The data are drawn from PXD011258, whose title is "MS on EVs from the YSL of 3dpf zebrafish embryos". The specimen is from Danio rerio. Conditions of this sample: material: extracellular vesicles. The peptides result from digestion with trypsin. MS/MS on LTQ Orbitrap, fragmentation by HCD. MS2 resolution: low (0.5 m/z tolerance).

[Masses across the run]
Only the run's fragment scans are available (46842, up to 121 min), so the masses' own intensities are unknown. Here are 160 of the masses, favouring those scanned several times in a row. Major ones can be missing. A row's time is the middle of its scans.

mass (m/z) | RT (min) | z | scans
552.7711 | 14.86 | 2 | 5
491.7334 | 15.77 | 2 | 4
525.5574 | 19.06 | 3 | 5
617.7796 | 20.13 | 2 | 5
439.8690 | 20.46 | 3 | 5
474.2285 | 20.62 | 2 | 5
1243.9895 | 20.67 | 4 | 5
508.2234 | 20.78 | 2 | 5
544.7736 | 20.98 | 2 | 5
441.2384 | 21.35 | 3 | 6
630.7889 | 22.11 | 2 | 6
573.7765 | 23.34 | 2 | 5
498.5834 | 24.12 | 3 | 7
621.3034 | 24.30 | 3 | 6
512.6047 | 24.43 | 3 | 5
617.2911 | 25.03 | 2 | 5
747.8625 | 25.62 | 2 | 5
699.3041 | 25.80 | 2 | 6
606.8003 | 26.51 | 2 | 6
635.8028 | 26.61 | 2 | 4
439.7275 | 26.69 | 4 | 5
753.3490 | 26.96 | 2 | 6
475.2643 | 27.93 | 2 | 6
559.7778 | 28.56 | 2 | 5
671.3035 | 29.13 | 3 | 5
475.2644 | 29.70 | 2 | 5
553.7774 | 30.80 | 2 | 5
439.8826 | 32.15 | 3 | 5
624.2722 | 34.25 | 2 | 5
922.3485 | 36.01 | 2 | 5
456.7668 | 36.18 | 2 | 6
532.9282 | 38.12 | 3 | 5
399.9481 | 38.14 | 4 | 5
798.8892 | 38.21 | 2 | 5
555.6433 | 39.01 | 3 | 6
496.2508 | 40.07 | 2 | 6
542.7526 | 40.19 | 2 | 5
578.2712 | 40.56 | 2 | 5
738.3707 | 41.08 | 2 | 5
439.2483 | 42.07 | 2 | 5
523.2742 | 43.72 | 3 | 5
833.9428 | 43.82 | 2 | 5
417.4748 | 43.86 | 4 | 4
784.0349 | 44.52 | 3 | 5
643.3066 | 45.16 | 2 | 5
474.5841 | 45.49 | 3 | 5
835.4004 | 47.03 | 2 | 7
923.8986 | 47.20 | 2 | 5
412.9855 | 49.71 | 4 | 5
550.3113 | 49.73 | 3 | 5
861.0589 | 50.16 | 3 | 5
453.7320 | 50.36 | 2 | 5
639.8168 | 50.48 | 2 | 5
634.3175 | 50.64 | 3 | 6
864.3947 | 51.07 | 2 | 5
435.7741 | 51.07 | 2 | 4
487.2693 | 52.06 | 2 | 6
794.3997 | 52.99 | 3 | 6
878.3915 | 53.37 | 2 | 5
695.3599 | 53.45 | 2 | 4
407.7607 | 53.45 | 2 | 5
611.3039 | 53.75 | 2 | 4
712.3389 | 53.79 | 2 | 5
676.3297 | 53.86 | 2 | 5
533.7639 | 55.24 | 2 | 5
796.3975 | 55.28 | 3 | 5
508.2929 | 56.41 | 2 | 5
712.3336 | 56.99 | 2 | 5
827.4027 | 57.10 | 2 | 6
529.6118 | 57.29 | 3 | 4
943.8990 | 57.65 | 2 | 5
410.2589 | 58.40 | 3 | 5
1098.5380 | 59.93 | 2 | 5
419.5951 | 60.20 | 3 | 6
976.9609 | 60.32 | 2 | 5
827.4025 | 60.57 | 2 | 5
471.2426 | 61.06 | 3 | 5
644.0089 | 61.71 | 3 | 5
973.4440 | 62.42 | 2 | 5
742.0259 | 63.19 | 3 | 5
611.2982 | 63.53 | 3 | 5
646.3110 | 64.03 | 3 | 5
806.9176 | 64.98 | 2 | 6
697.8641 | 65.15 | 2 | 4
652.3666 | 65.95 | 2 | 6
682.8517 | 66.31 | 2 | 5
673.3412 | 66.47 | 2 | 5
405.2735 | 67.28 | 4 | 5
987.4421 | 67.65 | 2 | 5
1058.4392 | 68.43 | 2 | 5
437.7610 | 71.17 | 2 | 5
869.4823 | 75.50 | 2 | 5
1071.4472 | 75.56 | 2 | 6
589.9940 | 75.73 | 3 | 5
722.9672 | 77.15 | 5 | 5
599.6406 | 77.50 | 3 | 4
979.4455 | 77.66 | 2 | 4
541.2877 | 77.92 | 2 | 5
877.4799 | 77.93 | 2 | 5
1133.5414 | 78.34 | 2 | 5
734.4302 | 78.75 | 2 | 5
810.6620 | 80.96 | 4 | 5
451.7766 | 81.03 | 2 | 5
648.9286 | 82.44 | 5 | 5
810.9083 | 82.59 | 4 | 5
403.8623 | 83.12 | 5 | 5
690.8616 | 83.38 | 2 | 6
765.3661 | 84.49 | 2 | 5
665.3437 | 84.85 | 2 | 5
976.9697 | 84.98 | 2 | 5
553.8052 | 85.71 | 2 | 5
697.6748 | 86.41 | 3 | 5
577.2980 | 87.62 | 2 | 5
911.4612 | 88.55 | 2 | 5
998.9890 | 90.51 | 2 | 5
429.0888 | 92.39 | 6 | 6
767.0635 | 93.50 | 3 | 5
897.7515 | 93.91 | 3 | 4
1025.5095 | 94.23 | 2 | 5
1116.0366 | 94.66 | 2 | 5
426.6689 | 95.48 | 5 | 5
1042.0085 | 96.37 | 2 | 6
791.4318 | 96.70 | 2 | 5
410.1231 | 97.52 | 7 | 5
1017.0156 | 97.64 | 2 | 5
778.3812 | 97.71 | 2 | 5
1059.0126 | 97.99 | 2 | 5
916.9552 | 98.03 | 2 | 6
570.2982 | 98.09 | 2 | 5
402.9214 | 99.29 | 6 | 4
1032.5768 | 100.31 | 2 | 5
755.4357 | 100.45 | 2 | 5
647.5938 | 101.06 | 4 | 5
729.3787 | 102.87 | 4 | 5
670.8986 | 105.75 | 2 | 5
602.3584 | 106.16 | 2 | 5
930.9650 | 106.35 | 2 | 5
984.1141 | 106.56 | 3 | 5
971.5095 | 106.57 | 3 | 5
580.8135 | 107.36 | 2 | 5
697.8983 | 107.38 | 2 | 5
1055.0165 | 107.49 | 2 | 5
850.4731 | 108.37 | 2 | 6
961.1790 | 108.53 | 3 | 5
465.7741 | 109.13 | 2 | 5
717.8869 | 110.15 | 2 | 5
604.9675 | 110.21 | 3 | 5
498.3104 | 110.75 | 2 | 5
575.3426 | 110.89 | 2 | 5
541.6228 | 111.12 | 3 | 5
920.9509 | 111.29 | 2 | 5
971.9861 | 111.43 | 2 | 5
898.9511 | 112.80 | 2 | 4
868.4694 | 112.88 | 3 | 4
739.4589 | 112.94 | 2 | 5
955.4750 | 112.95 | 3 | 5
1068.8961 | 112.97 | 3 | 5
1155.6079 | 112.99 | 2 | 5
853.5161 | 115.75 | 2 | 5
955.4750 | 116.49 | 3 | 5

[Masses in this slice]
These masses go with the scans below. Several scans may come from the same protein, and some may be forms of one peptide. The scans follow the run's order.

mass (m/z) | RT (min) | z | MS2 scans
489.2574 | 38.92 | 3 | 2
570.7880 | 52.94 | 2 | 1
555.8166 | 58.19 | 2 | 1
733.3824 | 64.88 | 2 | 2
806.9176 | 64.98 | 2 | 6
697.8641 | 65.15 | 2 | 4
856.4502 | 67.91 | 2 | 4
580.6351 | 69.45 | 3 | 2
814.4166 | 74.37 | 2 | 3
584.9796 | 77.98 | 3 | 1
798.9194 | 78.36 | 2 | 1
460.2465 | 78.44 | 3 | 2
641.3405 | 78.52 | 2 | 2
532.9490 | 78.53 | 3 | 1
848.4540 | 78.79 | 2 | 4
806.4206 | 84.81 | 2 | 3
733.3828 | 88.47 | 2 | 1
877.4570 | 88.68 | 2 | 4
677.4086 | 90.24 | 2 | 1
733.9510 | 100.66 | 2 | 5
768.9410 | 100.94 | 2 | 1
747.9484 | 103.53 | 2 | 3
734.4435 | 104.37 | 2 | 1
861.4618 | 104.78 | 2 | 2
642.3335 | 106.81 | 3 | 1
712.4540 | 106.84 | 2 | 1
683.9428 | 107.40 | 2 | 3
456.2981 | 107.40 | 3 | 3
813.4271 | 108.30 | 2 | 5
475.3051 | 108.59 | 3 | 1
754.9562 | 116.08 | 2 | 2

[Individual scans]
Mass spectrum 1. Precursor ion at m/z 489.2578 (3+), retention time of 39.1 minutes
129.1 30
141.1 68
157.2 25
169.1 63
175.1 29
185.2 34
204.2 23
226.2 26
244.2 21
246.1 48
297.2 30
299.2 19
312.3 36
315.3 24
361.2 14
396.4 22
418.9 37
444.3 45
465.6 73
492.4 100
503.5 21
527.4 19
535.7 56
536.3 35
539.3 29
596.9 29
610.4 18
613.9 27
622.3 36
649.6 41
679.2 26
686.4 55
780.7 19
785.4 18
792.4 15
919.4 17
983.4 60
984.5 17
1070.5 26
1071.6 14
Ion assignments: 492.4 y8++ | 465.6 y13+++ | 141.1 a2+ | 169.1 b2+ | 983.4 y8+ | 535.7 y9++ | 686.4 y5+ | 649.6 y12++ | 312.3 y2+ | 297.2 b4+ | 175.1 y1+ | 539.3 y4+ | 613.9 y11++ | 1070.5 y9+ | 157.2 y1-H2O+ | 785.4 y6+ | 984.5 y8+ isotope | 1071.6 y9+ isotope
Candidate: APAGVSPTVM[+15.9949]NLHR (0.99)

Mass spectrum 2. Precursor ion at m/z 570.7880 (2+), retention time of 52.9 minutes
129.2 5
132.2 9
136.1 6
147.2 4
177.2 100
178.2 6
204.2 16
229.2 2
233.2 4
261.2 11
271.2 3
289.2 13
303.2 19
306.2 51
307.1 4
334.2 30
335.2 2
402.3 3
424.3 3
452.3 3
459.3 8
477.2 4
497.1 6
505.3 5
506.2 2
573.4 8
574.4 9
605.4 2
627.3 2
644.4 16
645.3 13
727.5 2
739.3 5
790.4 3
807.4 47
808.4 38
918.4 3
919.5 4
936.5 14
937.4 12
Ion assignments: 177.2 a1+ | 306.2 a2+ | 807.4 y8+ | 334.2 b2+ | 303.2 y3+ | 204.2 y2+ | 644.4 y7+ | 936.5 y9+ | 573.4 y6+ | 459.3 y5+ | 136.1 Y immonium | 497.1 b3+ | 129.2 y1-H2O+ | 739.3 b6+ | 147.2 y1+ | 790.4 y8-NH3+ | 402.3 y4+ | 918.4 y9-H2O+ | 627.3 y7-NH3+
Candidate: [+57.0215]-FEYANGVVGK (0.85)

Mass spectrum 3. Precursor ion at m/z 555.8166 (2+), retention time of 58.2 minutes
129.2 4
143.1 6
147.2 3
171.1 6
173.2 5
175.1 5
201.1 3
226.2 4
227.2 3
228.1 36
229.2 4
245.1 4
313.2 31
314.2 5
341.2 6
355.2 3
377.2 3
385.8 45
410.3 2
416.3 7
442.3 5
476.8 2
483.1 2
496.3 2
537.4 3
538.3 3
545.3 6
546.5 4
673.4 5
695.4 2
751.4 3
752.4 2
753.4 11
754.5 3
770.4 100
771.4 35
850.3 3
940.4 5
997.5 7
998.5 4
Ion assignments: 770.4 y7+ | 385.8 y7++ | 228.1 b3+ | 771.4 y7+ isotope | 313.2 a4+ | 753.4 y7-NH3+ | 997.5 y10+ | 416.3 y4+ | 171.1 b2+ | 545.3 y5+ | 143.1 a2+ | 673.4 y6+ | 442.3 y8++ | 175.1 y1+ | 940.4 y9+ | 998.5 y10+ isotope | 754.5 y7-NH3+ isotope | 538.3 a6+ | 695.4 b7+ | 410.3 a5+
Candidate: LGGLPQEGLAR (0.99)

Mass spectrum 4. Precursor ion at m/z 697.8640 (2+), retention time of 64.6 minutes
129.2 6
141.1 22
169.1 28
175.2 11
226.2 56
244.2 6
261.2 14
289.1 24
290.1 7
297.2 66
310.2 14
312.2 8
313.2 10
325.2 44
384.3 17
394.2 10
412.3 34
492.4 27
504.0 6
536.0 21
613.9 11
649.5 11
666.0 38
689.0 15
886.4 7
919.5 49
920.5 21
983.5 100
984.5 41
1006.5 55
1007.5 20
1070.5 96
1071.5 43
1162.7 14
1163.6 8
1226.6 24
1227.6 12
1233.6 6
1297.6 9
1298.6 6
Compared with scan 1, the neutral mass is about 71.04 Da lighter. Shared peaks include scan 1's y1+, y2+, y8+, y8++, y9+, y9++, y11++ and y12++. Shifted by that mass: scan 1's b4+ to 226.2 (b3+ here).
Ion assignments: 983.5 y8+ | 1070.5 y9+ | 297.2 a4+ | 226.2 b3+ | 325.2 b4+ | 1071.5 y9+ isotope | 984.5 y8+ isotope | 412.3 b5+ | 169.1 b2+ | 492.4 y8++ | 1226.6 y11+ | 141.1 a2+ | 536.0 y9++ | 384.3 a5+ | 689.0 p-H2O++ | 1227.6 y11+ isotope | 613.9 y11++ | 175.2 y1+ | 649.5 y12++ | 394.2 b5-H2O+ | 1297.6 y12+ | 312.2 y2+ | 886.4 y7+ | 1298.6 y12+ isotope
Candidate: PAGVSPTVM[+15.9949]NLHR (0.99)

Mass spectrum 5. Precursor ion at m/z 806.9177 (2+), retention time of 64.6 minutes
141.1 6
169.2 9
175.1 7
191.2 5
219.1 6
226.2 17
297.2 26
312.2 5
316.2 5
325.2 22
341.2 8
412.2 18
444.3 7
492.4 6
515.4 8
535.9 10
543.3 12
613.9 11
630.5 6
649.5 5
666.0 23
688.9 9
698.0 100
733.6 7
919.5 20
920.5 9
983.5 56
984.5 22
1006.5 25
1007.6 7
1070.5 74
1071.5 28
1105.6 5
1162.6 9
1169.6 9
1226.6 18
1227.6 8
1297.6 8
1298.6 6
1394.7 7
Relative to scan 1, the neutral mass is about 147.07 Da heavier. Recurring here: that scan's y1+, y2+, y8+, y8++, y9+, y9++, y11++ and y12++. Shifted by that mass: scan 1's b2+ to 316.2 (b3+ here), b4+ to 444.3 (b5+ here).
Ion assignments: 698.0 y13++ | 1070.5 y9+ | 983.5 y8+ | 1071.5 y9+ isotope | 984.5 y8+ isotope | 1226.6 y11+ | 543.3 b6+ | 613.9 y11++ | 535.9 y9++ | 1169.6 y10+ | 688.9 y13-H2O++ | 1297.6 y12+ | 1227.6 y11+ isotope | 515.4 a6+ | 733.6 y14++ | 175.1 y1+ | 444.3 b5+ | 1394.7 y13+ | 219.1 b2+ | 1298.6 y12+ isotope | 492.4 y8++ | 649.5 y12++ | 312.2 y2+ | 316.2 b3+ | 191.2 a2+
Candidate: FAPAGVSPTVM[+15.9949]NLHR (0.98)

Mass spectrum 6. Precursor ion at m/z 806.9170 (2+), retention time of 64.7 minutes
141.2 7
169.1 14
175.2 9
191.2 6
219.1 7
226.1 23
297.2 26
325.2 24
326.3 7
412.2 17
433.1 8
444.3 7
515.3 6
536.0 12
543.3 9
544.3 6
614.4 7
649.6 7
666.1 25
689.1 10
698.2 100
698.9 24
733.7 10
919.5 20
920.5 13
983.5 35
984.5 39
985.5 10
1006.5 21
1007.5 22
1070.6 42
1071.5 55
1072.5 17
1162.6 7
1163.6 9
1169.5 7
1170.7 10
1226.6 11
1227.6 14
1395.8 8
Same precursor as scan 5 and at about the same time. The peaks in common include scan 5's y8+, y9+, y9++, y10+, y11+, y12++, y13++ and y14++.
Ion assignments: 698.2 y13++ | 1070.6 y9+ | 983.5 y8+ | 536.0 y9++ | 1226.6 y11+ | 1170.7 b12-H2O+ | 733.7 y14++ | 689.1 y13-H2O++ | 543.3 b6+ | 175.2 y1+ | 219.1 b2+ | 444.3 b5+ | 1169.5 y10+ | 649.6 y12++ | 515.3 a6+ | 191.2 a2+
Candidate: FAPAGVSPTVM[+15.9949]NLHR (0.98)

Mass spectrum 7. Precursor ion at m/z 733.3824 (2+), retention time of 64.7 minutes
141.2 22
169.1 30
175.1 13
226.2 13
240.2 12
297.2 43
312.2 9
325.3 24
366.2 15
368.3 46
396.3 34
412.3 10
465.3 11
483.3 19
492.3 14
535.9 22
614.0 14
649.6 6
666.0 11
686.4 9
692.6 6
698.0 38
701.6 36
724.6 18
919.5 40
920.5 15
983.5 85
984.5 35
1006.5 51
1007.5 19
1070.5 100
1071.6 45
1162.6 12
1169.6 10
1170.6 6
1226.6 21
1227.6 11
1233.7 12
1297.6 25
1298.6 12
Same neutral mass as scan 1, in a different charge state, but 26 min later. The peaks in common include that scan's y2+, y5+, y8+, y8++, y9+, y9++, y11++ and y12++.
Ion assignments: 1070.5 y9+ | 983.5 y8+ | 368.3 a5+ | 1071.6 y9+ isotope | 297.2 b4+ | 698.0 y13++ | 984.5 y8+ isotope | 396.3 b5+ | 169.1 b2+ | 1297.6 y12+ | 141.2 a2+ | 535.9 y9++ | 1226.6 y11+ | 483.3 b6+ | 724.6 p-H2O++ | 492.3 y8++ | 614.0 y11++ | 175.1 y1+ | 240.2 b3+ | 1298.6 y12+ isotope | 1227.6 y11+ isotope | 465.3 b6-H2O+ | 1169.6 y10+ | 312.2 y2+ | 686.4 y5+ | 1170.6 y10+ isotope | 649.6 y12++
Candidate: APAGVSPTVM[+15.9949]NLHR (0.99)

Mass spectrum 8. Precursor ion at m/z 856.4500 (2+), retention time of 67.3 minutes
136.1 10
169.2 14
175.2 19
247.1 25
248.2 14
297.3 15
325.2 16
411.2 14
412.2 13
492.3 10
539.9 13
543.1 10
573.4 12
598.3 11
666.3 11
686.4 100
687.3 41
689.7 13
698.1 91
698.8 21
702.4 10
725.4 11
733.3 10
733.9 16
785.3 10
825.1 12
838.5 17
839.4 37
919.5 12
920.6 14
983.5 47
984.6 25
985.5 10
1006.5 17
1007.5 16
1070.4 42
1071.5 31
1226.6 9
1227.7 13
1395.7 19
Compared with scan 5, this peptide measures about 99.06 Da heavier. The peaks in common include that scan's y1+, y8+, y8++, y9+, y11+ and y13++.
Ion assignments: 686.4 y5+ | 698.1 y13++ | 983.5 y8+ | 1070.4 y9+ | 687.3 y5+ isotope | 1071.5 y9+ isotope | 247.1 b2+ | 984.6 y8+ isotope | 175.2 y1+ | 492.3 y8++ | 785.3 y6+ | 1226.6 y11+
Candidate: VFAPAGVSPTVM[+15.9949]NLHR (0.98)

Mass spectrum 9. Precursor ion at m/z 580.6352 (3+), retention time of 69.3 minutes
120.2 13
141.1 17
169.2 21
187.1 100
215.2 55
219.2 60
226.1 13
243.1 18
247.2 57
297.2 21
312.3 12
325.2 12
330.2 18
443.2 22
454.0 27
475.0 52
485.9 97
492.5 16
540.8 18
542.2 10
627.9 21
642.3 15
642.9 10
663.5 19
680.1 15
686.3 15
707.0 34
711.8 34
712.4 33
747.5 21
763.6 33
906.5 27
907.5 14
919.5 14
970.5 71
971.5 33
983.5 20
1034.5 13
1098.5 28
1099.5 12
Compared with scan 8, this peptide measures about 28.00 Da heavier. Recurring here: that scan's b2+, y5+, y8+ and y8++. Moved by the same mass, divided by the ion's charge: that scan's y9+ to 1098.5, y13++ to 711.8.
Ion assignments: 219.2 a2+ | 247.2 b2+ | 475.0 y13+++ | 711.8 y13++ | 1098.5 y9+ | 747.5 y14++ | 627.9 y11++ | 983.5 y8+ | 663.5 y12++ | 540.8 y9-H2O++ | 492.5 y8++ | 686.3 y5+ | 642.3 b7+ | 120.2 F immonium | 312.3 y2+ | 1099.5 y9+ isotope
Candidate: VFAPAGVS[+27.9949]PTVM[+15.9949]NLHR (0.90)

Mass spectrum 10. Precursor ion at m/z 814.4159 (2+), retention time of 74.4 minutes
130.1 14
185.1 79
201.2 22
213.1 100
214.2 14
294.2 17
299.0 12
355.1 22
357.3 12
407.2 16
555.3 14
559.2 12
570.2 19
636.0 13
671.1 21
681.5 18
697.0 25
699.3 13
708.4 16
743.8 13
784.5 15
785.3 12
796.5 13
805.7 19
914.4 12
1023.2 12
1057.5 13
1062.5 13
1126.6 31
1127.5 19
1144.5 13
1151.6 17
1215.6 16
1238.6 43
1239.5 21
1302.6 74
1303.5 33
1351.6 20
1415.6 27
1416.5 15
Ion assignments: 213.1 b2+ | 185.1 a2+ | 1302.6 y11+ | 1303.5 y11+ isotope | 1415.6 y12+ | 570.2 y4+ | 294.2 y2+ | 1215.6 y10+ | 708.4 y12++ | 407.2 y3+ | 1416.5 y12+ isotope | 130.1 y1-NH3+ | 699.3 y12-H2O++ | 1144.5 y9+ | 785.3 y6+ | 914.4 y7+
Candidate: VLISAT[+27.9949]TENTYLM[+15.9949]K (0.45) / VLISATT[+27.9949]ENTYLM[+15.9949]K (0.45)
These differ only in where the modification sits.

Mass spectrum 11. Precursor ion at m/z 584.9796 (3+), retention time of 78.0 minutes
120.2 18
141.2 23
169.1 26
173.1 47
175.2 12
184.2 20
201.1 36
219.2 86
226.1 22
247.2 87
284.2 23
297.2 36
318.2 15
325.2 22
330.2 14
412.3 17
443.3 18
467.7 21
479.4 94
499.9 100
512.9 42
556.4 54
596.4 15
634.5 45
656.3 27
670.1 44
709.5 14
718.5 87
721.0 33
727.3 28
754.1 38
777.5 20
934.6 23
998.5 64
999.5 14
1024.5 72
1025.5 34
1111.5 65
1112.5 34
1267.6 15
Compared with scan 8, this peptide measures about 41.03 Da heavier. Recurring here: scan 8's b2+ and y1+. Shifted by that mass, divided by the ion's charge: that scan's y5+ to 727.3, y8+ to 1024.5, y8++ to 512.9, y9+ to 1111.5, y11+ to 1267.6.
Ion assignments: 479.4 y13+++ | 718.5 y13++ | 247.2 b2+ | 219.2 a2+ | 1024.5 y8+ | 1111.5 y9+ | 556.4 y9++ | 634.5 y11++ | 670.1 y12++ | 512.9 y8++ | 754.1 y14++ | 1112.5 y9+ isotope | 1025.5 y8+ isotope | 727.3 y5+ | 120.2 F immonium | 318.2 b3+ | 1267.6 y11+ | 596.4 y4+ | 709.5 y13-H2O++ or y5-H2O+ | 175.2 y1+
Candidate: VFAPAGVSPTVMNLH[+57.0215]R (0.65) / VFAPAGVSPTVM[+57.0215]NLHR (0.05)
These differ only in where the modification sits.

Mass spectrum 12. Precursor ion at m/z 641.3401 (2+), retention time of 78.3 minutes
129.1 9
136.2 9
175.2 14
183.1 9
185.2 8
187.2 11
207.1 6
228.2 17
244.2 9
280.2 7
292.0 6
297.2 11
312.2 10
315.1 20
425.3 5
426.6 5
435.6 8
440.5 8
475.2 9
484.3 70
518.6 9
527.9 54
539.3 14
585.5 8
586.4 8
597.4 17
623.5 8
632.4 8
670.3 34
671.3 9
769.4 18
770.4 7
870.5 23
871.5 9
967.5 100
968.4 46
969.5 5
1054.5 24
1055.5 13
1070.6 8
Relative to scan 4, the neutral mass is about 113.05 Da lighter. The peaks in common include that scan's y1+ and y2+. Shifted by that mass: scan 4's y8+ to 870.5 (y7+ here).
Ion assignments: 967.5 y8+ | 484.3 y8++ | 527.9 y9++ | 968.4 y8+ isotope | 670.3 y5+ | 1054.5 y9+ | 870.5 y7+ | 315.1 b4+ | 769.4 y6+ | 228.2 b3+ | 539.3 y4+ | 175.2 y1+ | 1055.5 y9+ isotope | 297.2 b4-H2O+ | 312.2 y2+ | 475.2 y8-H2O++ | 671.3 y5+ isotope | 871.5 y7+ isotope | 129.1 b2+ | 632.4 p-H2O++ | 770.4 y6+ isotope | 425.3 y3+
Candidate: AGVSPTVMNLHR (0.99)

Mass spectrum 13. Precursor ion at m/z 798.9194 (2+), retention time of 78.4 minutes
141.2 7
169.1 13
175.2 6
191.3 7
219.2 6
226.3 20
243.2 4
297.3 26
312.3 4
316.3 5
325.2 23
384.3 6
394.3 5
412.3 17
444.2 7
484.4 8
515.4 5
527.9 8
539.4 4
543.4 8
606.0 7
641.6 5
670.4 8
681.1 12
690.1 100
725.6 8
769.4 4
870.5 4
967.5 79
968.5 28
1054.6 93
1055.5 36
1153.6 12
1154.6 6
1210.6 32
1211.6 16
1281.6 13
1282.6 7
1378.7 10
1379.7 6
Compared with scan 6, the neutral mass is about 16.00 Da lighter. Recurring here: scan 6's b2+, b5+, b6+ and y1+. Moved by the same mass, divided by the ion's charge: scan 6's y8+ to 967.5, y9+ to 1054.6, y9++ to 527.9, y10+ to 1153.6, y11+ to 1210.6.
Ion assignments: 690.1 y13++ | 1054.6 y9+ | 967.5 y8+ | 1055.5 y9+ isotope | 1210.6 y11+ | 968.5 y8+ isotope | 1211.6 y11+ isotope | 1281.6 y12+ | 1153.6 y10+ | 681.1 y13-H2O++ | 1378.7 y13+ | 543.4 b6+ | 670.4 y5+ | 527.9 y9++ | 725.6 y14++ | 484.4 y8++ | 606.0 y11++ | 444.2 b5+ | 1282.6 y12+ isotope | 191.3 a2+ | 175.2 y1+ | 1379.7 y13+ isotope | 219.2 b2+ | 515.4 a6+ | 316.3 b3+ | 641.6 y12++ | 312.3 y2+ | 870.5 y7+ | 539.4 y4+ | 769.4 y6+
Candidate: FAPAGVSPTVMNLHR (0.99)

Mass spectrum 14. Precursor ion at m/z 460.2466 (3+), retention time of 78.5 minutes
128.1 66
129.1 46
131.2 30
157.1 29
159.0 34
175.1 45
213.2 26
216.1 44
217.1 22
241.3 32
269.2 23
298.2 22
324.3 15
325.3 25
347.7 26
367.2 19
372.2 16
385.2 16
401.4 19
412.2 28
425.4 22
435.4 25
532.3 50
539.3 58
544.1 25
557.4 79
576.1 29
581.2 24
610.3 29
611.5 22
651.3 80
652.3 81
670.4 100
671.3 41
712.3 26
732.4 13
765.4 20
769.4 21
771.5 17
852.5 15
Compared with scan 4, the neutral mass is about 16.00 Da lighter. Recurring here: scan 4's b4+, b5+ and y1+.
Ion assignments: 670.4 y5+ | 652.3 y5-H2O+ | 539.3 y4+ | 175.1 y1+ | 671.3 y5+ isotope | 610.3 b7+ | 157.1 y1-H2O+ or y2++ | 412.2 b5+ | 213.2 y3++ | 325.3 b4+ | 425.4 y3+ | 769.4 y6+ | 385.2 y6++ or y10+++ | 852.5 y7-H2O+
Candidate: PAGVSPTVMNLHR (0.99)

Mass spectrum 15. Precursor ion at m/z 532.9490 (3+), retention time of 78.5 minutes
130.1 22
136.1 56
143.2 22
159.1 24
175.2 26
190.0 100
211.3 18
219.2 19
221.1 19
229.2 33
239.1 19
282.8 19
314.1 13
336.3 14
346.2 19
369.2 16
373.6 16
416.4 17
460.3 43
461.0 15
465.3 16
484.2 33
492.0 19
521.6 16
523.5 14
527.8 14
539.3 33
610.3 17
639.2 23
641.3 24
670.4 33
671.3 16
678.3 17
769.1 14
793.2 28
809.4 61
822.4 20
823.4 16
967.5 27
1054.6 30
Same neutral mass as scan 13, in a different charge state and at about the same time. Shared peaks include that scan's b2+, y1+, y4+, y5+, y8+, y9+, y9++ and y12++.
Ion assignments: 460.3 y13+++ | 484.2 y8++ or y14+++ | 670.4 y5+ | 539.3 y4+ | 1054.6 y9+ | 967.5 y8+ | 175.2 y1+ | 641.3 y12++ | 219.2 b2+ | 671.3 y5+ isotope | 369.2 b4-H2O+ | 527.8 y9++
Candidate: FAPAGVSPTVMNLHR (0.99)

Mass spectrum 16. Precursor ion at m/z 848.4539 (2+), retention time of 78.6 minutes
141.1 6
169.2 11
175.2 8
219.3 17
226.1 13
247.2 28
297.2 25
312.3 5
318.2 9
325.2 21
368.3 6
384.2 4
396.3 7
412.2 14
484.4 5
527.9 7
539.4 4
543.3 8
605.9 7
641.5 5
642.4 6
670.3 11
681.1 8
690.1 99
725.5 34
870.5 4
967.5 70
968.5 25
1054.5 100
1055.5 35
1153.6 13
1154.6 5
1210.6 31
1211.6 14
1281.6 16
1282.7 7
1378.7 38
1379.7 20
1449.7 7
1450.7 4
Relative to scan 8, the neutral mass is about 15.99 Da lighter. Shared peaks include that scan's b2+ and y1+. Shifted by that mass, divided by the ion's charge: scan 8's y5+ to 670.3, y8+ to 967.5, y8++ to 484.4, y9+ to 1054.5, y11+ to 1210.6.
Ion assignments: 1054.5 y9+ | 690.1 y13++ | 967.5 y8+ | 1378.7 y13+ | 1055.5 y9+ isotope | 725.5 y14++ | 1210.6 y11+ | 247.2 b2+ | 968.5 y8+ isotope | 1379.7 y13+ isotope | 219.3 a2+ | 1281.6 y12+ | 1211.6 y11+ isotope | 1153.6 y10+ | 670.3 y5+ | 318.2 b3+ | 543.3 b6+ | 175.2 y1+ | 681.1 y13-H2O++ | 1282.7 y12+ isotope | 605.9 y11++ | 527.9 y9++ | 1449.7 y14+ | 642.4 b7+ | 1154.6 y10+ isotope | 312.3 y2+ | 484.4 y8++ | 641.5 y12++ | 1450.7 y14+ isotope | 539.4 y4+ | 870.5 y7+
Candidate: VFAPAGVSPTVMNLHR (0.99)

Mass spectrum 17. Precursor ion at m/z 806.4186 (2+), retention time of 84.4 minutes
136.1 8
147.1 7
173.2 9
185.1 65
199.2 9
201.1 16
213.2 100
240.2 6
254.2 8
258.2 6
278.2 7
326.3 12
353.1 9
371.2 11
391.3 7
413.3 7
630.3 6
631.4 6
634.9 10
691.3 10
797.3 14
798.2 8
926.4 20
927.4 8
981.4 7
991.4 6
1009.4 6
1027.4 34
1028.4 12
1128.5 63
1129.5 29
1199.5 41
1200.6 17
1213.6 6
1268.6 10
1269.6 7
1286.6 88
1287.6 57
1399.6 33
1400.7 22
Ion assignments: 213.2 b2+ | 1286.6 y11+ | 185.1 a2+ | 1128.5 y9+ | 1287.6 y11+ isotope | 1199.5 y10+ | 1027.4 y8+ | 1399.6 y12+ | 1129.5 y9+ isotope | 1400.7 y12+ isotope | 926.4 y7+ | 1200.6 y10+ isotope | 1028.4 y8+ isotope | 326.3 b3+ | 691.3 y12-H2O++ | 634.9 y11-H2O++ | 1268.6 y11-H2O+ | 927.4 y7+ isotope | 136.1 Y immonium | 413.3 b4+ | 278.2 y2+ | 147.1 y1+ | 391.3 y3+ | 1009.4 y8-H2O+
Candidate: VLISATTENT[+27.9949]YLMK (0.85)

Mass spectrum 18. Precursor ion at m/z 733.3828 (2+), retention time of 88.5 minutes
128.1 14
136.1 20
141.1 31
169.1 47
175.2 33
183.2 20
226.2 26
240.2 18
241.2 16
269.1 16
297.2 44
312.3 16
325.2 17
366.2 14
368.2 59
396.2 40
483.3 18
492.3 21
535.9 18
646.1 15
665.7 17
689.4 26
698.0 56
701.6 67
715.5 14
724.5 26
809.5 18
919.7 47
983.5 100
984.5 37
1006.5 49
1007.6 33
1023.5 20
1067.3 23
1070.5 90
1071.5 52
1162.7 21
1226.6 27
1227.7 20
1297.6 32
Same neutral mass as scan 1, at another charge, but 49 min later. The peaks in common include scan 1's b2+, b4+, y1+, y2+, y8+, y8++, y9+ and y9++.
Ion assignments: 983.5 y8+ | 1070.5 y9+ | 368.2 a5+ | 698.0 y13++ | 1071.5 y9+ isotope | 169.1 b2+ | 297.2 b4+ | 396.2 b5+ | 984.5 y8+ isotope | 175.2 y1+ | 1297.6 y12+ | 141.1 a2+ | 1226.6 y11+ | 724.5 p-H2O++ | 492.3 y8++ | 1023.5 b11-H2O+ | 1227.7 y11+ isotope | 240.2 b3+ | 483.3 b6+ | 535.9 y9++ | 269.1 a4+ | 312.3 y2+
Candidate: APAGVSPTVM[+15.9949]NLHR (0.98)

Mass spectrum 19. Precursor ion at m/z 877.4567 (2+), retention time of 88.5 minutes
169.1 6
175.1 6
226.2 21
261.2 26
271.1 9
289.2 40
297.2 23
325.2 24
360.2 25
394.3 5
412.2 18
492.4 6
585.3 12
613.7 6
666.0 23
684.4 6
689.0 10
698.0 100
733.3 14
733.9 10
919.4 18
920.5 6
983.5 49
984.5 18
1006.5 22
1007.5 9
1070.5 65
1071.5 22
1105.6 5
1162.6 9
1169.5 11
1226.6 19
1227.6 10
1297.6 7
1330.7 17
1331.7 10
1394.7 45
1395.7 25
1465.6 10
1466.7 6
Against scan 8, the neutral mass is about 42.01 Da heavier. The peaks in common include that scan's y1+, y8+, y8++, y9+, y11+ and y13++. Moved by the same mass: scan 8's b2+ to 289.2.
Ion assignments: 698.0 y13++ | 1070.5 y9+ | 983.5 y8+ | 1394.7 y13+ | 289.2 b2+ | 261.2 a2+ | 360.2 b3+ | 1395.7 y13+ isotope | 1071.5 y9+ isotope | 1226.6 y11+ | 984.5 y8+ isotope | 733.3 y14++ | 585.3 b6+ | 1169.5 y10+ | 689.0 y13-H2O++ | 1465.6 y14+ | 1227.6 y11+ isotope | 271.1 b2-H2O+ | 1297.6 y12+ | 175.1 y1+ | 613.7 y11++ | 684.4 b7+ | 492.4 y8++ | 1466.7 y14+ isotope
Candidate: [+42.0106]-VFAPAGVSPTVM[+15.9949]NLHR (0.80)

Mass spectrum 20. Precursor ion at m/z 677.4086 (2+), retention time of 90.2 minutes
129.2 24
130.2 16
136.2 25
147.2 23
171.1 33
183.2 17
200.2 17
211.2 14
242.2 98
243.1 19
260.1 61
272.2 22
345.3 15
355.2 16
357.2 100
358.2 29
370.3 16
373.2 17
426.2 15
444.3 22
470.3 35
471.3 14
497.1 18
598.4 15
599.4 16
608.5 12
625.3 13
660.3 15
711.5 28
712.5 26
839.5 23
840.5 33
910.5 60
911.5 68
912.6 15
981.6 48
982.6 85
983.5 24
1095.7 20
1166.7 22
Ion assignments: 357.2 y3+ | 242.2 b3-H2O+ or y2-H2O+ | 260.1 b3+ or y2+ | 910.5 y8+ | 981.6 y9+ | 470.3 y4+ | 171.1 b2-H2O+ | 358.2 y3+ isotope | 711.5 y6+ | 129.2 y1-H2O+ | 839.5 y7+ | 147.2 y1+ | 444.3 b5+ | 373.2 b4+ | 355.2 b4-H2O+ | 598.4 y5+ | 345.3 a4+ | 426.2 b5-H2O+ | 471.3 y4+ isotope | 625.3 b7-H2O+
Candidate: TSALAAQLQIPIK (0.95)

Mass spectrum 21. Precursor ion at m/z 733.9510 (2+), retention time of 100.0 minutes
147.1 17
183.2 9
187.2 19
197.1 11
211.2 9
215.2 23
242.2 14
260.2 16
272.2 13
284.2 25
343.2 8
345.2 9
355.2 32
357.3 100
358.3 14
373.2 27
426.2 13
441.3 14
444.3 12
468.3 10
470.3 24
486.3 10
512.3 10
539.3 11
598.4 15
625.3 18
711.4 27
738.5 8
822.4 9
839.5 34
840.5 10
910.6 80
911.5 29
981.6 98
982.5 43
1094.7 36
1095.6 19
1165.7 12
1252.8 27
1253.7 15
Compared with scan 20, the neutral mass is about 113.08 Da heavier. Shared peaks include scan 20's y1+, y3+, y4+, y5+, y6+, y7+, y8+ and y9+. Moved by the same mass: scan 20's b4+ to 486.3 (b5+ here).
Ion assignments: 357.3 y3+ | 981.6 y9+ | 910.6 y8+ | 982.5 y9+ isotope | 1094.7 y10+ | 839.5 y7+ | 355.2 b4-H2O+ | 911.5 y8+ isotope | 711.4 y6+ | 373.2 b4+ | 1252.8 y12+ | 284.2 b3-H2O+ | 470.3 y4+ | 215.2 b2+ | 187.2 a2+ | 1095.6 y10+ isotope | 147.1 y1+ | 260.2 y2+ | 598.4 y5+ | 1253.7 y12+ isotope | 242.2 y2-H2O+ | 358.3 y3+ isotope | 1165.7 y11+ | 539.3 b6-H2O+ | 197.1 b2-H2O+ | 840.5 y7+ isotope | 486.3 b5+ | 468.3 b5-H2O+ | 822.4 y7-NH3+ | 345.2 a4+ | 738.5 b8-H2O+
Candidate: LTSALAAQLQIPIK (0.99)

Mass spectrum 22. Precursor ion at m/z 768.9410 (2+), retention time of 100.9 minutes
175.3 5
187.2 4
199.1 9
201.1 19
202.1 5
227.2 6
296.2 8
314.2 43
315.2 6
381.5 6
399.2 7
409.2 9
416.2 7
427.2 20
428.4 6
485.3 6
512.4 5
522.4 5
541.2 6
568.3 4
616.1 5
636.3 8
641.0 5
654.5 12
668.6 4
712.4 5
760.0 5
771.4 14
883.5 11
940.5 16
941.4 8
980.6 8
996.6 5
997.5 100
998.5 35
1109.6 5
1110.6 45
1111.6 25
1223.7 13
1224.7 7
Against scan 3, this peptide measures about 426.25 Da heavier. Shared peaks include scan 3's y4+, y9+ and y10+. Moved by the same mass: that scan's b3+ to 654.5 (b7+ here).
Ion assignments: 997.5 y10+ | 1110.6 y11+ | 314.2 b3+ | 998.5 y10+ isotope | 1111.6 y11+ isotope | 427.2 b4+ | 201.1 b2+ | 940.5 y9+ | 1223.7 y12+ | 654.5 b7+ | 883.5 y8+ | 409.2 b4-H2O+ | 296.2 b3-H2O+ | 636.3 b7-H2O+ | 980.6 y10-NH3+ | 941.4 y9+ isotope | 416.2 y4+ | 1224.7 y12+ isotope | 428.4 b4+ isotope | 760.0 p-H2O++ | 522.4 b5-H2O+ | 512.4 a5+
Candidate: EALLLGGLPQEGLAR (0.99)

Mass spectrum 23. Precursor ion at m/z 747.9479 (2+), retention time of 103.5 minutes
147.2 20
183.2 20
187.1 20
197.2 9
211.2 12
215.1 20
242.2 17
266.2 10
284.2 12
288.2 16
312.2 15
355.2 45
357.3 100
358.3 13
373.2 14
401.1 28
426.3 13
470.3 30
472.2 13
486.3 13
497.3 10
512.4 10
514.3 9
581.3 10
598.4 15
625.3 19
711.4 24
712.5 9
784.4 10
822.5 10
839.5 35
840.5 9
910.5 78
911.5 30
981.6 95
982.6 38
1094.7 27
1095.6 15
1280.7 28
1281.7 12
Relative to scan 21, this peptide measures about 27.99 Da heavier. Recurring here: that scan's y3+, y4+, y5+, y6+, y7+, y8+, y9+ and y10+. Moved by the same mass: scan 21's b4+ to 401.1, b5+ to 514.3, y12+ to 1280.7.
Ion assignments: 357.3 y3+ | 981.6 y9+ | 910.5 y8+ | 982.6 y9+ isotope | 839.5 y7+ | 470.3 y4+ | 911.5 y8+ isotope | 1280.7 y12+ | 401.1 b4+ | 1094.7 y10+ | 711.4 y6+ | 215.1 b2+ | 147.2 y1+ | 187.1 a2+ | 242.2 y2-H2O+ | 598.4 y5+ | 1095.6 y10+ isotope | 312.2 b3-H2O+ | 373.2 a4+ | 486.3 a5+ | 358.3 y3+ isotope | 1281.7 y12+ isotope | 784.4 b8+ | 822.5 y7-NH3+ | 581.3 y5-NH3+ | 514.3 b5+ | 197.2 b2-H2O+ | 840.5 y7+ isotope | 712.5 y6+ isotope
Candidate: LTS[+27.9949]ALAAQLQIPIK (0.80)

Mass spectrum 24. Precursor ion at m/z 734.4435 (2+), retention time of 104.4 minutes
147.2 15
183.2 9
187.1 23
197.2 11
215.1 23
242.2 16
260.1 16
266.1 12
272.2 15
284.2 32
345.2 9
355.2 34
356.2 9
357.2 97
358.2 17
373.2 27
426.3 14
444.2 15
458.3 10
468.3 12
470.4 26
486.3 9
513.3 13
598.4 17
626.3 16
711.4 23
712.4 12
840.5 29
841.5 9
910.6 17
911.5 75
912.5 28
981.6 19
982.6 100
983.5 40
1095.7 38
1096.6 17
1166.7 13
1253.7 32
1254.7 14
Compared with scan 21, this peptide measures about 0.98 Da heavier. Shared peaks include that scan's b4+, b5+, y1+, y2+, y3+, y4+, y5+ and y6+.
Ion assignments: 982.6 y9+ | 357.2 y3+ | 911.5 y8+ | 983.5 y9+ isotope | 1095.7 y10+ | 355.2 b4-H2O+ | 284.2 b3-H2O+ | 1253.7 y12+ | 840.5 y7+ | 912.5 y8+ isotope | 373.2 b4+ | 470.4 y4+ | 187.1 a2+ | 711.4 y6+ | 215.1 b2+ | 981.6 b10-NH3+ | 1096.6 y10+ isotope | 358.2 y3+ isotope | 598.4 y5+ | 260.1 y2+ | 242.2 y2-H2O+ | 147.2 y1+ | 1254.7 y12+ isotope | 1166.7 y11+ | 468.3 b5-H2O+ | 712.4 y6+ isotope | 197.2 b2-H2O+ | 458.3 a5+ | 486.3 b5+ | 345.2 a4+ | 841.5 y7+ isotope | 356.2 b4-H2O+ isotope
Candidate: LTSALAAQ[+0.9840]LQIPIK (0.95)

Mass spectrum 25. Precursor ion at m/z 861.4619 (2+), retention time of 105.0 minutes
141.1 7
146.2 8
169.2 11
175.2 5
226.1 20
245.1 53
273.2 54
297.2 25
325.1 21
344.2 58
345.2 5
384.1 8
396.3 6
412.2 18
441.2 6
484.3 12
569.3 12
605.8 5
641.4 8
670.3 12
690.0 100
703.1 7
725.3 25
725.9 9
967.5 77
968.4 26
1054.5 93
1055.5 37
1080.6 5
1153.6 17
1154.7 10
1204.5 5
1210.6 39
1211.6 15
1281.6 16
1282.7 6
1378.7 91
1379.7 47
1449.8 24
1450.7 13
Compared with scan 16, the neutral mass is about 26.02 Da heavier. Recurring here: scan 16's y11+, y11++, y12+, y12++, y13+, y13++, y14+ and y14++. Moved by the same mass: that scan's b2+ to 273.2, b3+ to 344.2, b6+ to 569.3.
Ion assignments: 690.0 y13++ | 1054.5 y9+ | 1378.7 y13+ | 967.5 y8+ | 344.2 b3+ | 273.2 b2+ | 245.1 a2+ | 1379.7 y13+ isotope | 1210.6 y11+ | 1055.5 y9+ isotope | 968.4 y8+ isotope | 725.3 y14++ | 1449.8 y14+ | 1153.6 y10+ | 1281.6 y12+ | 1211.6 y11+ isotope | 1450.7 y14+ isotope | 670.3 y5+ | 484.3 y8++ or a5+ | 569.3 b6+ | 1154.7 y10+ isotope | 641.4 y12++ | 1282.7 y12+ isotope | 441.2 b4+ | 605.8 y11++ | 175.2 y1+
Candidate: [+26.0157]-VFAPAGVSPTVMNLHR (0.85)

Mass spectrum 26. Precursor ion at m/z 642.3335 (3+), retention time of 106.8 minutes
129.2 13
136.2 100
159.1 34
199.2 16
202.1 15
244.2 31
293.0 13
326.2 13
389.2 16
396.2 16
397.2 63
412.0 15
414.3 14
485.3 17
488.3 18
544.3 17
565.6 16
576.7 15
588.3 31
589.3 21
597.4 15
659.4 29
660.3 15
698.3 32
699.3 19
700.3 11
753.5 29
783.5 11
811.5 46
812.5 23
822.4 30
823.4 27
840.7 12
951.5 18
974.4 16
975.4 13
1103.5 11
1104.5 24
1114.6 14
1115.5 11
Ion assignments: 136.2 Y immonium | 811.5 b7+ | 159.1 W immonium | 698.3 b6+ or b12++ | 588.3 y5+ | 244.2 y2+ | 822.4 y7+ | 659.4 y6+ | 812.5 b7+ isotope | 488.3 b4+ | 951.5 y8+ | 974.4 b8+ | 660.3 y6+ isotope | 412.0 y7++ | 1114.6 y9+ | 129.2 y1-H2O+ | 975.4 b8+ isotope | 1115.5 y9+ isotope | 1103.5 b9+
Candidate: KLMDPLLYEYAGTWPK (0.99)

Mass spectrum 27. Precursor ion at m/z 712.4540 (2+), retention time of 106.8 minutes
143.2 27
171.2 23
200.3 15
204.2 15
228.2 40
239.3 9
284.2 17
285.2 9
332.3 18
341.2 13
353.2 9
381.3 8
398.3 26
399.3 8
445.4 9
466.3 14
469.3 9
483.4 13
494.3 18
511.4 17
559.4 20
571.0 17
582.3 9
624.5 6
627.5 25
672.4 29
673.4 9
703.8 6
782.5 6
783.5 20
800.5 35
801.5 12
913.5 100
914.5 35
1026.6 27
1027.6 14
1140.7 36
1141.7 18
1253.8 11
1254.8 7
Ion assignments: 913.5 y7+ | 1140.7 y9+ | 800.5 y6+ | 914.5 y7+ isotope | 672.4 y5+ | 1026.6 y8+ | 143.2 a2+ | 398.3 b4+ | 627.5 y10++ | 171.2 b2+ | 559.4 y4+ | 783.5 y6-NH3+ | 332.3 y2+ | 1141.7 y9+ isotope | 494.3 b5-NH3+ | 571.0 y9++ | 284.2 b3+ | 511.4 b5+ | 204.2 y1+ | 1027.6 y8+ isotope | 483.4 a5+ | 801.5 y6+ isotope | 1253.8 y10+ | 445.4 y3+ | 673.4 y5+ isotope | 399.3 b4+ isotope | 381.3 b4-NH3+ | 1254.8 y10+ isotope | 782.5 y6-H2O+ | 703.8 p-H2O++ | 624.5 b6+
Candidate: GILNILQLNLKK[+57.0215] (0.45) / GILNILQLNLK[+57.0215]K (0.30)
These differ only in where the modification sits.

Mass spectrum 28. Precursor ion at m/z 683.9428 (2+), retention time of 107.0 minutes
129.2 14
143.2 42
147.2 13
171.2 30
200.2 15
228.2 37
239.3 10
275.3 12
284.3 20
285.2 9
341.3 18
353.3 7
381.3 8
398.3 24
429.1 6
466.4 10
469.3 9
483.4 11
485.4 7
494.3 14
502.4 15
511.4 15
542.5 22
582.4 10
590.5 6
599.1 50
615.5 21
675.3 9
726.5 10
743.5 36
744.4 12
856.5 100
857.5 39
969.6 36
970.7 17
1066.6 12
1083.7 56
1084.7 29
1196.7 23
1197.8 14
Ion assignments: 856.5 y7+ | 1083.7 y9+ | 599.1 y10++ | 143.2 a2+ | 857.5 y7+ isotope | 743.5 y6+ | 969.6 y8+ | 171.2 b2+ | 1084.7 y9+ isotope | 398.3 b4+ | 1196.7 y10+ | 542.5 y9++ | 615.5 y5+ | 284.3 b3+ | 970.7 y8+ isotope | 502.4 y4+ | 511.4 b5+ | 1197.8 y10+ isotope | 129.2 y1-H2O+ | 494.3 b5-NH3+ | 147.2 y1+ | 275.3 y2+ | 1066.6 y9-NH3+ | 744.4 y6+ isotope | 483.4 a5+ | 726.5 y6-NH3+ | 675.3 p-H2O++ | 381.3 b4-NH3+ | 429.1 y7++ | 590.5 y10-NH3++
Candidate: GILNILQLNLKK (0.99)

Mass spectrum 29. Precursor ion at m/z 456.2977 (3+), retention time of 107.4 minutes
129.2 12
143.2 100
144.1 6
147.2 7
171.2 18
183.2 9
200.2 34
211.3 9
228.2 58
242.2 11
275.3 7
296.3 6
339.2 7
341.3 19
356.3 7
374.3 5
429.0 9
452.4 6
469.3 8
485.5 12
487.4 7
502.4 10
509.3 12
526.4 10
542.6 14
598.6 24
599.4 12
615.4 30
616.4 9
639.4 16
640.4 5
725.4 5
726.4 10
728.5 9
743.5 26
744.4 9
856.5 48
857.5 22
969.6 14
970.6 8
Same neutral mass as scan 28, at another charge and at about the same time. Recurring here: that scan's y2+, y4+, y5+, y6+, y7+, y7++, y8+ and y9++.
Ion assignments: 143.2 a2+ | 856.5 y7+ | 615.4 y5+ | 743.5 y6+ | 857.5 y7+ isotope | 171.2 b2+ | 969.6 y8+ | 542.6 y9++ | 485.5 y8++ | 726.4 y6-NH3+ | 502.4 y4+ | 744.4 y6+ isotope | 616.4 y5+ isotope | 429.0 y7++ | 970.6 y8+ isotope | 147.2 y1+ | 275.3 y2+
Candidate: GILNILQLNLKK (0.99)

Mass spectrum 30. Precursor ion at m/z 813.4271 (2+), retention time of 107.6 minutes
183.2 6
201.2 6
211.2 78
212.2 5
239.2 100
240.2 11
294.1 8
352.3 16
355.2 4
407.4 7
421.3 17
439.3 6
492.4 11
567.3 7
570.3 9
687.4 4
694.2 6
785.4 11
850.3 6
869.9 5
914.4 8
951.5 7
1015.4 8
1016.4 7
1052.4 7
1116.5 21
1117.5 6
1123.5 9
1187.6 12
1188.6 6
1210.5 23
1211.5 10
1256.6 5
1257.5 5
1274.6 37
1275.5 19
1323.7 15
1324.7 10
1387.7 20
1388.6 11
Ion assignments: 239.2 b2+ | 211.2 a2+ | 1274.6 y11+ | 1116.5 y9+ | 1387.7 y12+ | 1275.5 y11+ isotope | 421.3 b4-H2O+ | 352.3 b3+ | 1187.6 y10+ | 1388.6 y12+ isotope | 492.4 b5-H2O+ | 785.4 y6+ | 570.3 y4+ | 914.4 y7+ | 1015.4 y8+ | 294.1 y2+ | 407.4 y3+ | 439.3 b4+ | 1117.5 y9+ isotope | 1188.6 y10+ isotope | 1257.5 y11-NH3+ | 1256.6 y11-H2O+
Candidate: [+26.0157]-VLISATTENTYLM[+15.9949]K (0.85)

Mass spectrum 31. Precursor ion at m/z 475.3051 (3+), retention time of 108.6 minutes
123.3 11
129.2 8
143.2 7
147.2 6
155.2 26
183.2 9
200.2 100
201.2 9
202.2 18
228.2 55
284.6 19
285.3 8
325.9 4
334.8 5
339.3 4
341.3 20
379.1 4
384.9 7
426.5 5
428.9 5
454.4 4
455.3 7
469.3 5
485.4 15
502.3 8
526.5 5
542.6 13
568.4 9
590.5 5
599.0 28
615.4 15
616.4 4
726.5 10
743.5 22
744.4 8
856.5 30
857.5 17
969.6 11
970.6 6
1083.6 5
Compared with scan 29, this peptide measures about 57.02 Da heavier. The peaks in common include scan 29's y4+, y5+, y6+, y7+, y7++, y8+, y8++ and y9++. Moved by the same mass: scan 29's b2+ to 228.2.
Ion assignments: 200.2 a2+ | 228.2 b2+ | 856.5 y7+ | 599.0 y10++ | 743.5 y6+ | 341.3 b3+ or b6++ | 857.5 y7+ isotope | 485.4 y8++ | 615.4 y5+ | 542.6 y9++ | 969.6 y8+ | 726.5 y6-NH3+ | 568.4 b5+ | 744.4 y6+ isotope | 502.3 y4+ | 455.3 b4+ | 970.6 y8+ isotope | 147.2 y1+ | 469.3 p-H2O+++ | 428.9 y7++ | 1083.6 y9+ | 616.4 y5+ isotope
Candidate: [+57.0215]-GILNILQLNLKK (0.70)

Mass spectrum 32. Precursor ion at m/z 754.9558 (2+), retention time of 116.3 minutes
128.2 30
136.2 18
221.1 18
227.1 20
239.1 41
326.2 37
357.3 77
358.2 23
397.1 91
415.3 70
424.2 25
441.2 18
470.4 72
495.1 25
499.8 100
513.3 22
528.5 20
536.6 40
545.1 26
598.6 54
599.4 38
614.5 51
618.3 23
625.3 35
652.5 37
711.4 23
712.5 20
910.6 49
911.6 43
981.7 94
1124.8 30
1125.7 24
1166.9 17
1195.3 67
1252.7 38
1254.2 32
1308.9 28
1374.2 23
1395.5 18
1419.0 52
Relative to scan 21, the neutral mass is about 42.01 Da heavier. Shared peaks include scan 21's y3+, y4+, y5+, y6+, y8+, y9+ and y12+. Shifted by that mass: that scan's b4+ to 415.3, b5+ to 528.5.
Ion assignments: 981.7 y9+ | 357.3 y3+ | 470.4 y4+ | 415.3 b4+ | 598.6 y5+ | 910.6 y8+ | 239.1 b2-H2O+ | 1252.7 y12+ | 652.5 b7-H2O+ | 326.2 b3-H2O+ | 128.2 a1+ | 711.4 y6+ | 358.2 y3+ isotope | 528.5 b5+
Candidate: [+42.0106]-LTSALAAQLQIPIK (0.90)

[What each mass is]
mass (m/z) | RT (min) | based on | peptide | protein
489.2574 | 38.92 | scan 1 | APAGVSPTVM[+15.9949]NLHR | vtg1
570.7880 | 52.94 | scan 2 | [+57.0215]-FEYANGVVGK | vtg1
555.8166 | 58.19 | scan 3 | LGGLPQEGLAR | vtg1
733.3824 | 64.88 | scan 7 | APAGVSPTVM[+15.9949]NLHR | vtg1
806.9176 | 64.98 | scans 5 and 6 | FAPAGVSPTVM[+15.9949]NLHR | vtg1
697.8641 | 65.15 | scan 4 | PAGVSPTVM[+15.9949]NLHR | vtg1
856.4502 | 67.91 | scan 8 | VFAPAGVSPTVM[+15.9949]NLHR | vtg1
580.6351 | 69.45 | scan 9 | VFAPAGVS[+27.9949]PTVM[+15.9949]NLHR | vtg1
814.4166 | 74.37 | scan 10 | VLISAT[+27.9949]TENTYLM[+15.9949]K (site uncertain) | vtg1
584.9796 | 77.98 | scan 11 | VFAPAGVSPTVMNLH[+57.0215]R (uncertain) | vtg1, if the peptide is right
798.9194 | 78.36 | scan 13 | FAPAGVSPTVMNLHR | vtg1
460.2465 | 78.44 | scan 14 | PAGVSPTVMNLHR | vtg1
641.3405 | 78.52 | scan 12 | AGVSPTVMNLHR | vtg1
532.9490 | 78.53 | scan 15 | FAPAGVSPTVMNLHR | vtg1
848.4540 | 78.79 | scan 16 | VFAPAGVSPTVMNLHR | vtg1
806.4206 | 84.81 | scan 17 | VLISATTENT[+27.9949]YLMK | vtg1
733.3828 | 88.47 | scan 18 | APAGVSPTVM[+15.9949]NLHR | vtg1
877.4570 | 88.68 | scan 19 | [+42.0106]-VFAPAGVSPTVM[+15.9949]NLHR (uncertain) | vtg1, if the peptide is right
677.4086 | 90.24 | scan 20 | TSALAAQLQIPIK | vtg1
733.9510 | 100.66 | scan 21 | LTSALAAQLQIPIK | vtg1
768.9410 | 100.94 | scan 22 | EALLLGGLPQEGLAR | vtg1
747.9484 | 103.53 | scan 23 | LTS[+27.9949]ALAAQLQIPIK (uncertain) | vtg1, if the peptide is right
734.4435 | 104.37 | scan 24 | LTSALAAQ[+0.9840]LQIPIK | vtg1
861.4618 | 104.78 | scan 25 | [+26.0157]-VFAPAGVSPTVMNLHR | vtg1
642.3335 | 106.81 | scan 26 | KLMDPLLYEYAGTWPK | vtg1
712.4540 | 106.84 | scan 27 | GILNILQLNLKK[+57.0215] (only a guess) | vtg1, if the peptide is right
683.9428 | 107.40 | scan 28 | GILNILQLNLKK | vtg1
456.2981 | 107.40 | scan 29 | GILNILQLNLKK | vtg1
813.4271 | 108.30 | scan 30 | [+26.0157]-VLISATTENTYLM[+15.9949]K | vtg1
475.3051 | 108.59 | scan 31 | [+57.0215]-GILNILQLNLKK (uncertain) | vtg1, if the peptide is right
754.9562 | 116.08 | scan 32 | [+42.0106]-LTSALAAQLQIPIK | vtg1

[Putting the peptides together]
- Scans 1, 2, 3, 4, 5, 6, 7, 8, 9, 10, 12, 13, 14, 15, 16, 17, 18, 20, 21, 22, 24, 25, 26, 28, 29, 30 and 32: 13 peptides of Vitellogenin 1 (vtg1, Q1LWN2). These scans cover residues 35-49, 58-86 and 95-146 of its 1362 residues. Scans 11, 19, 23, 27 and 31 may belong here too.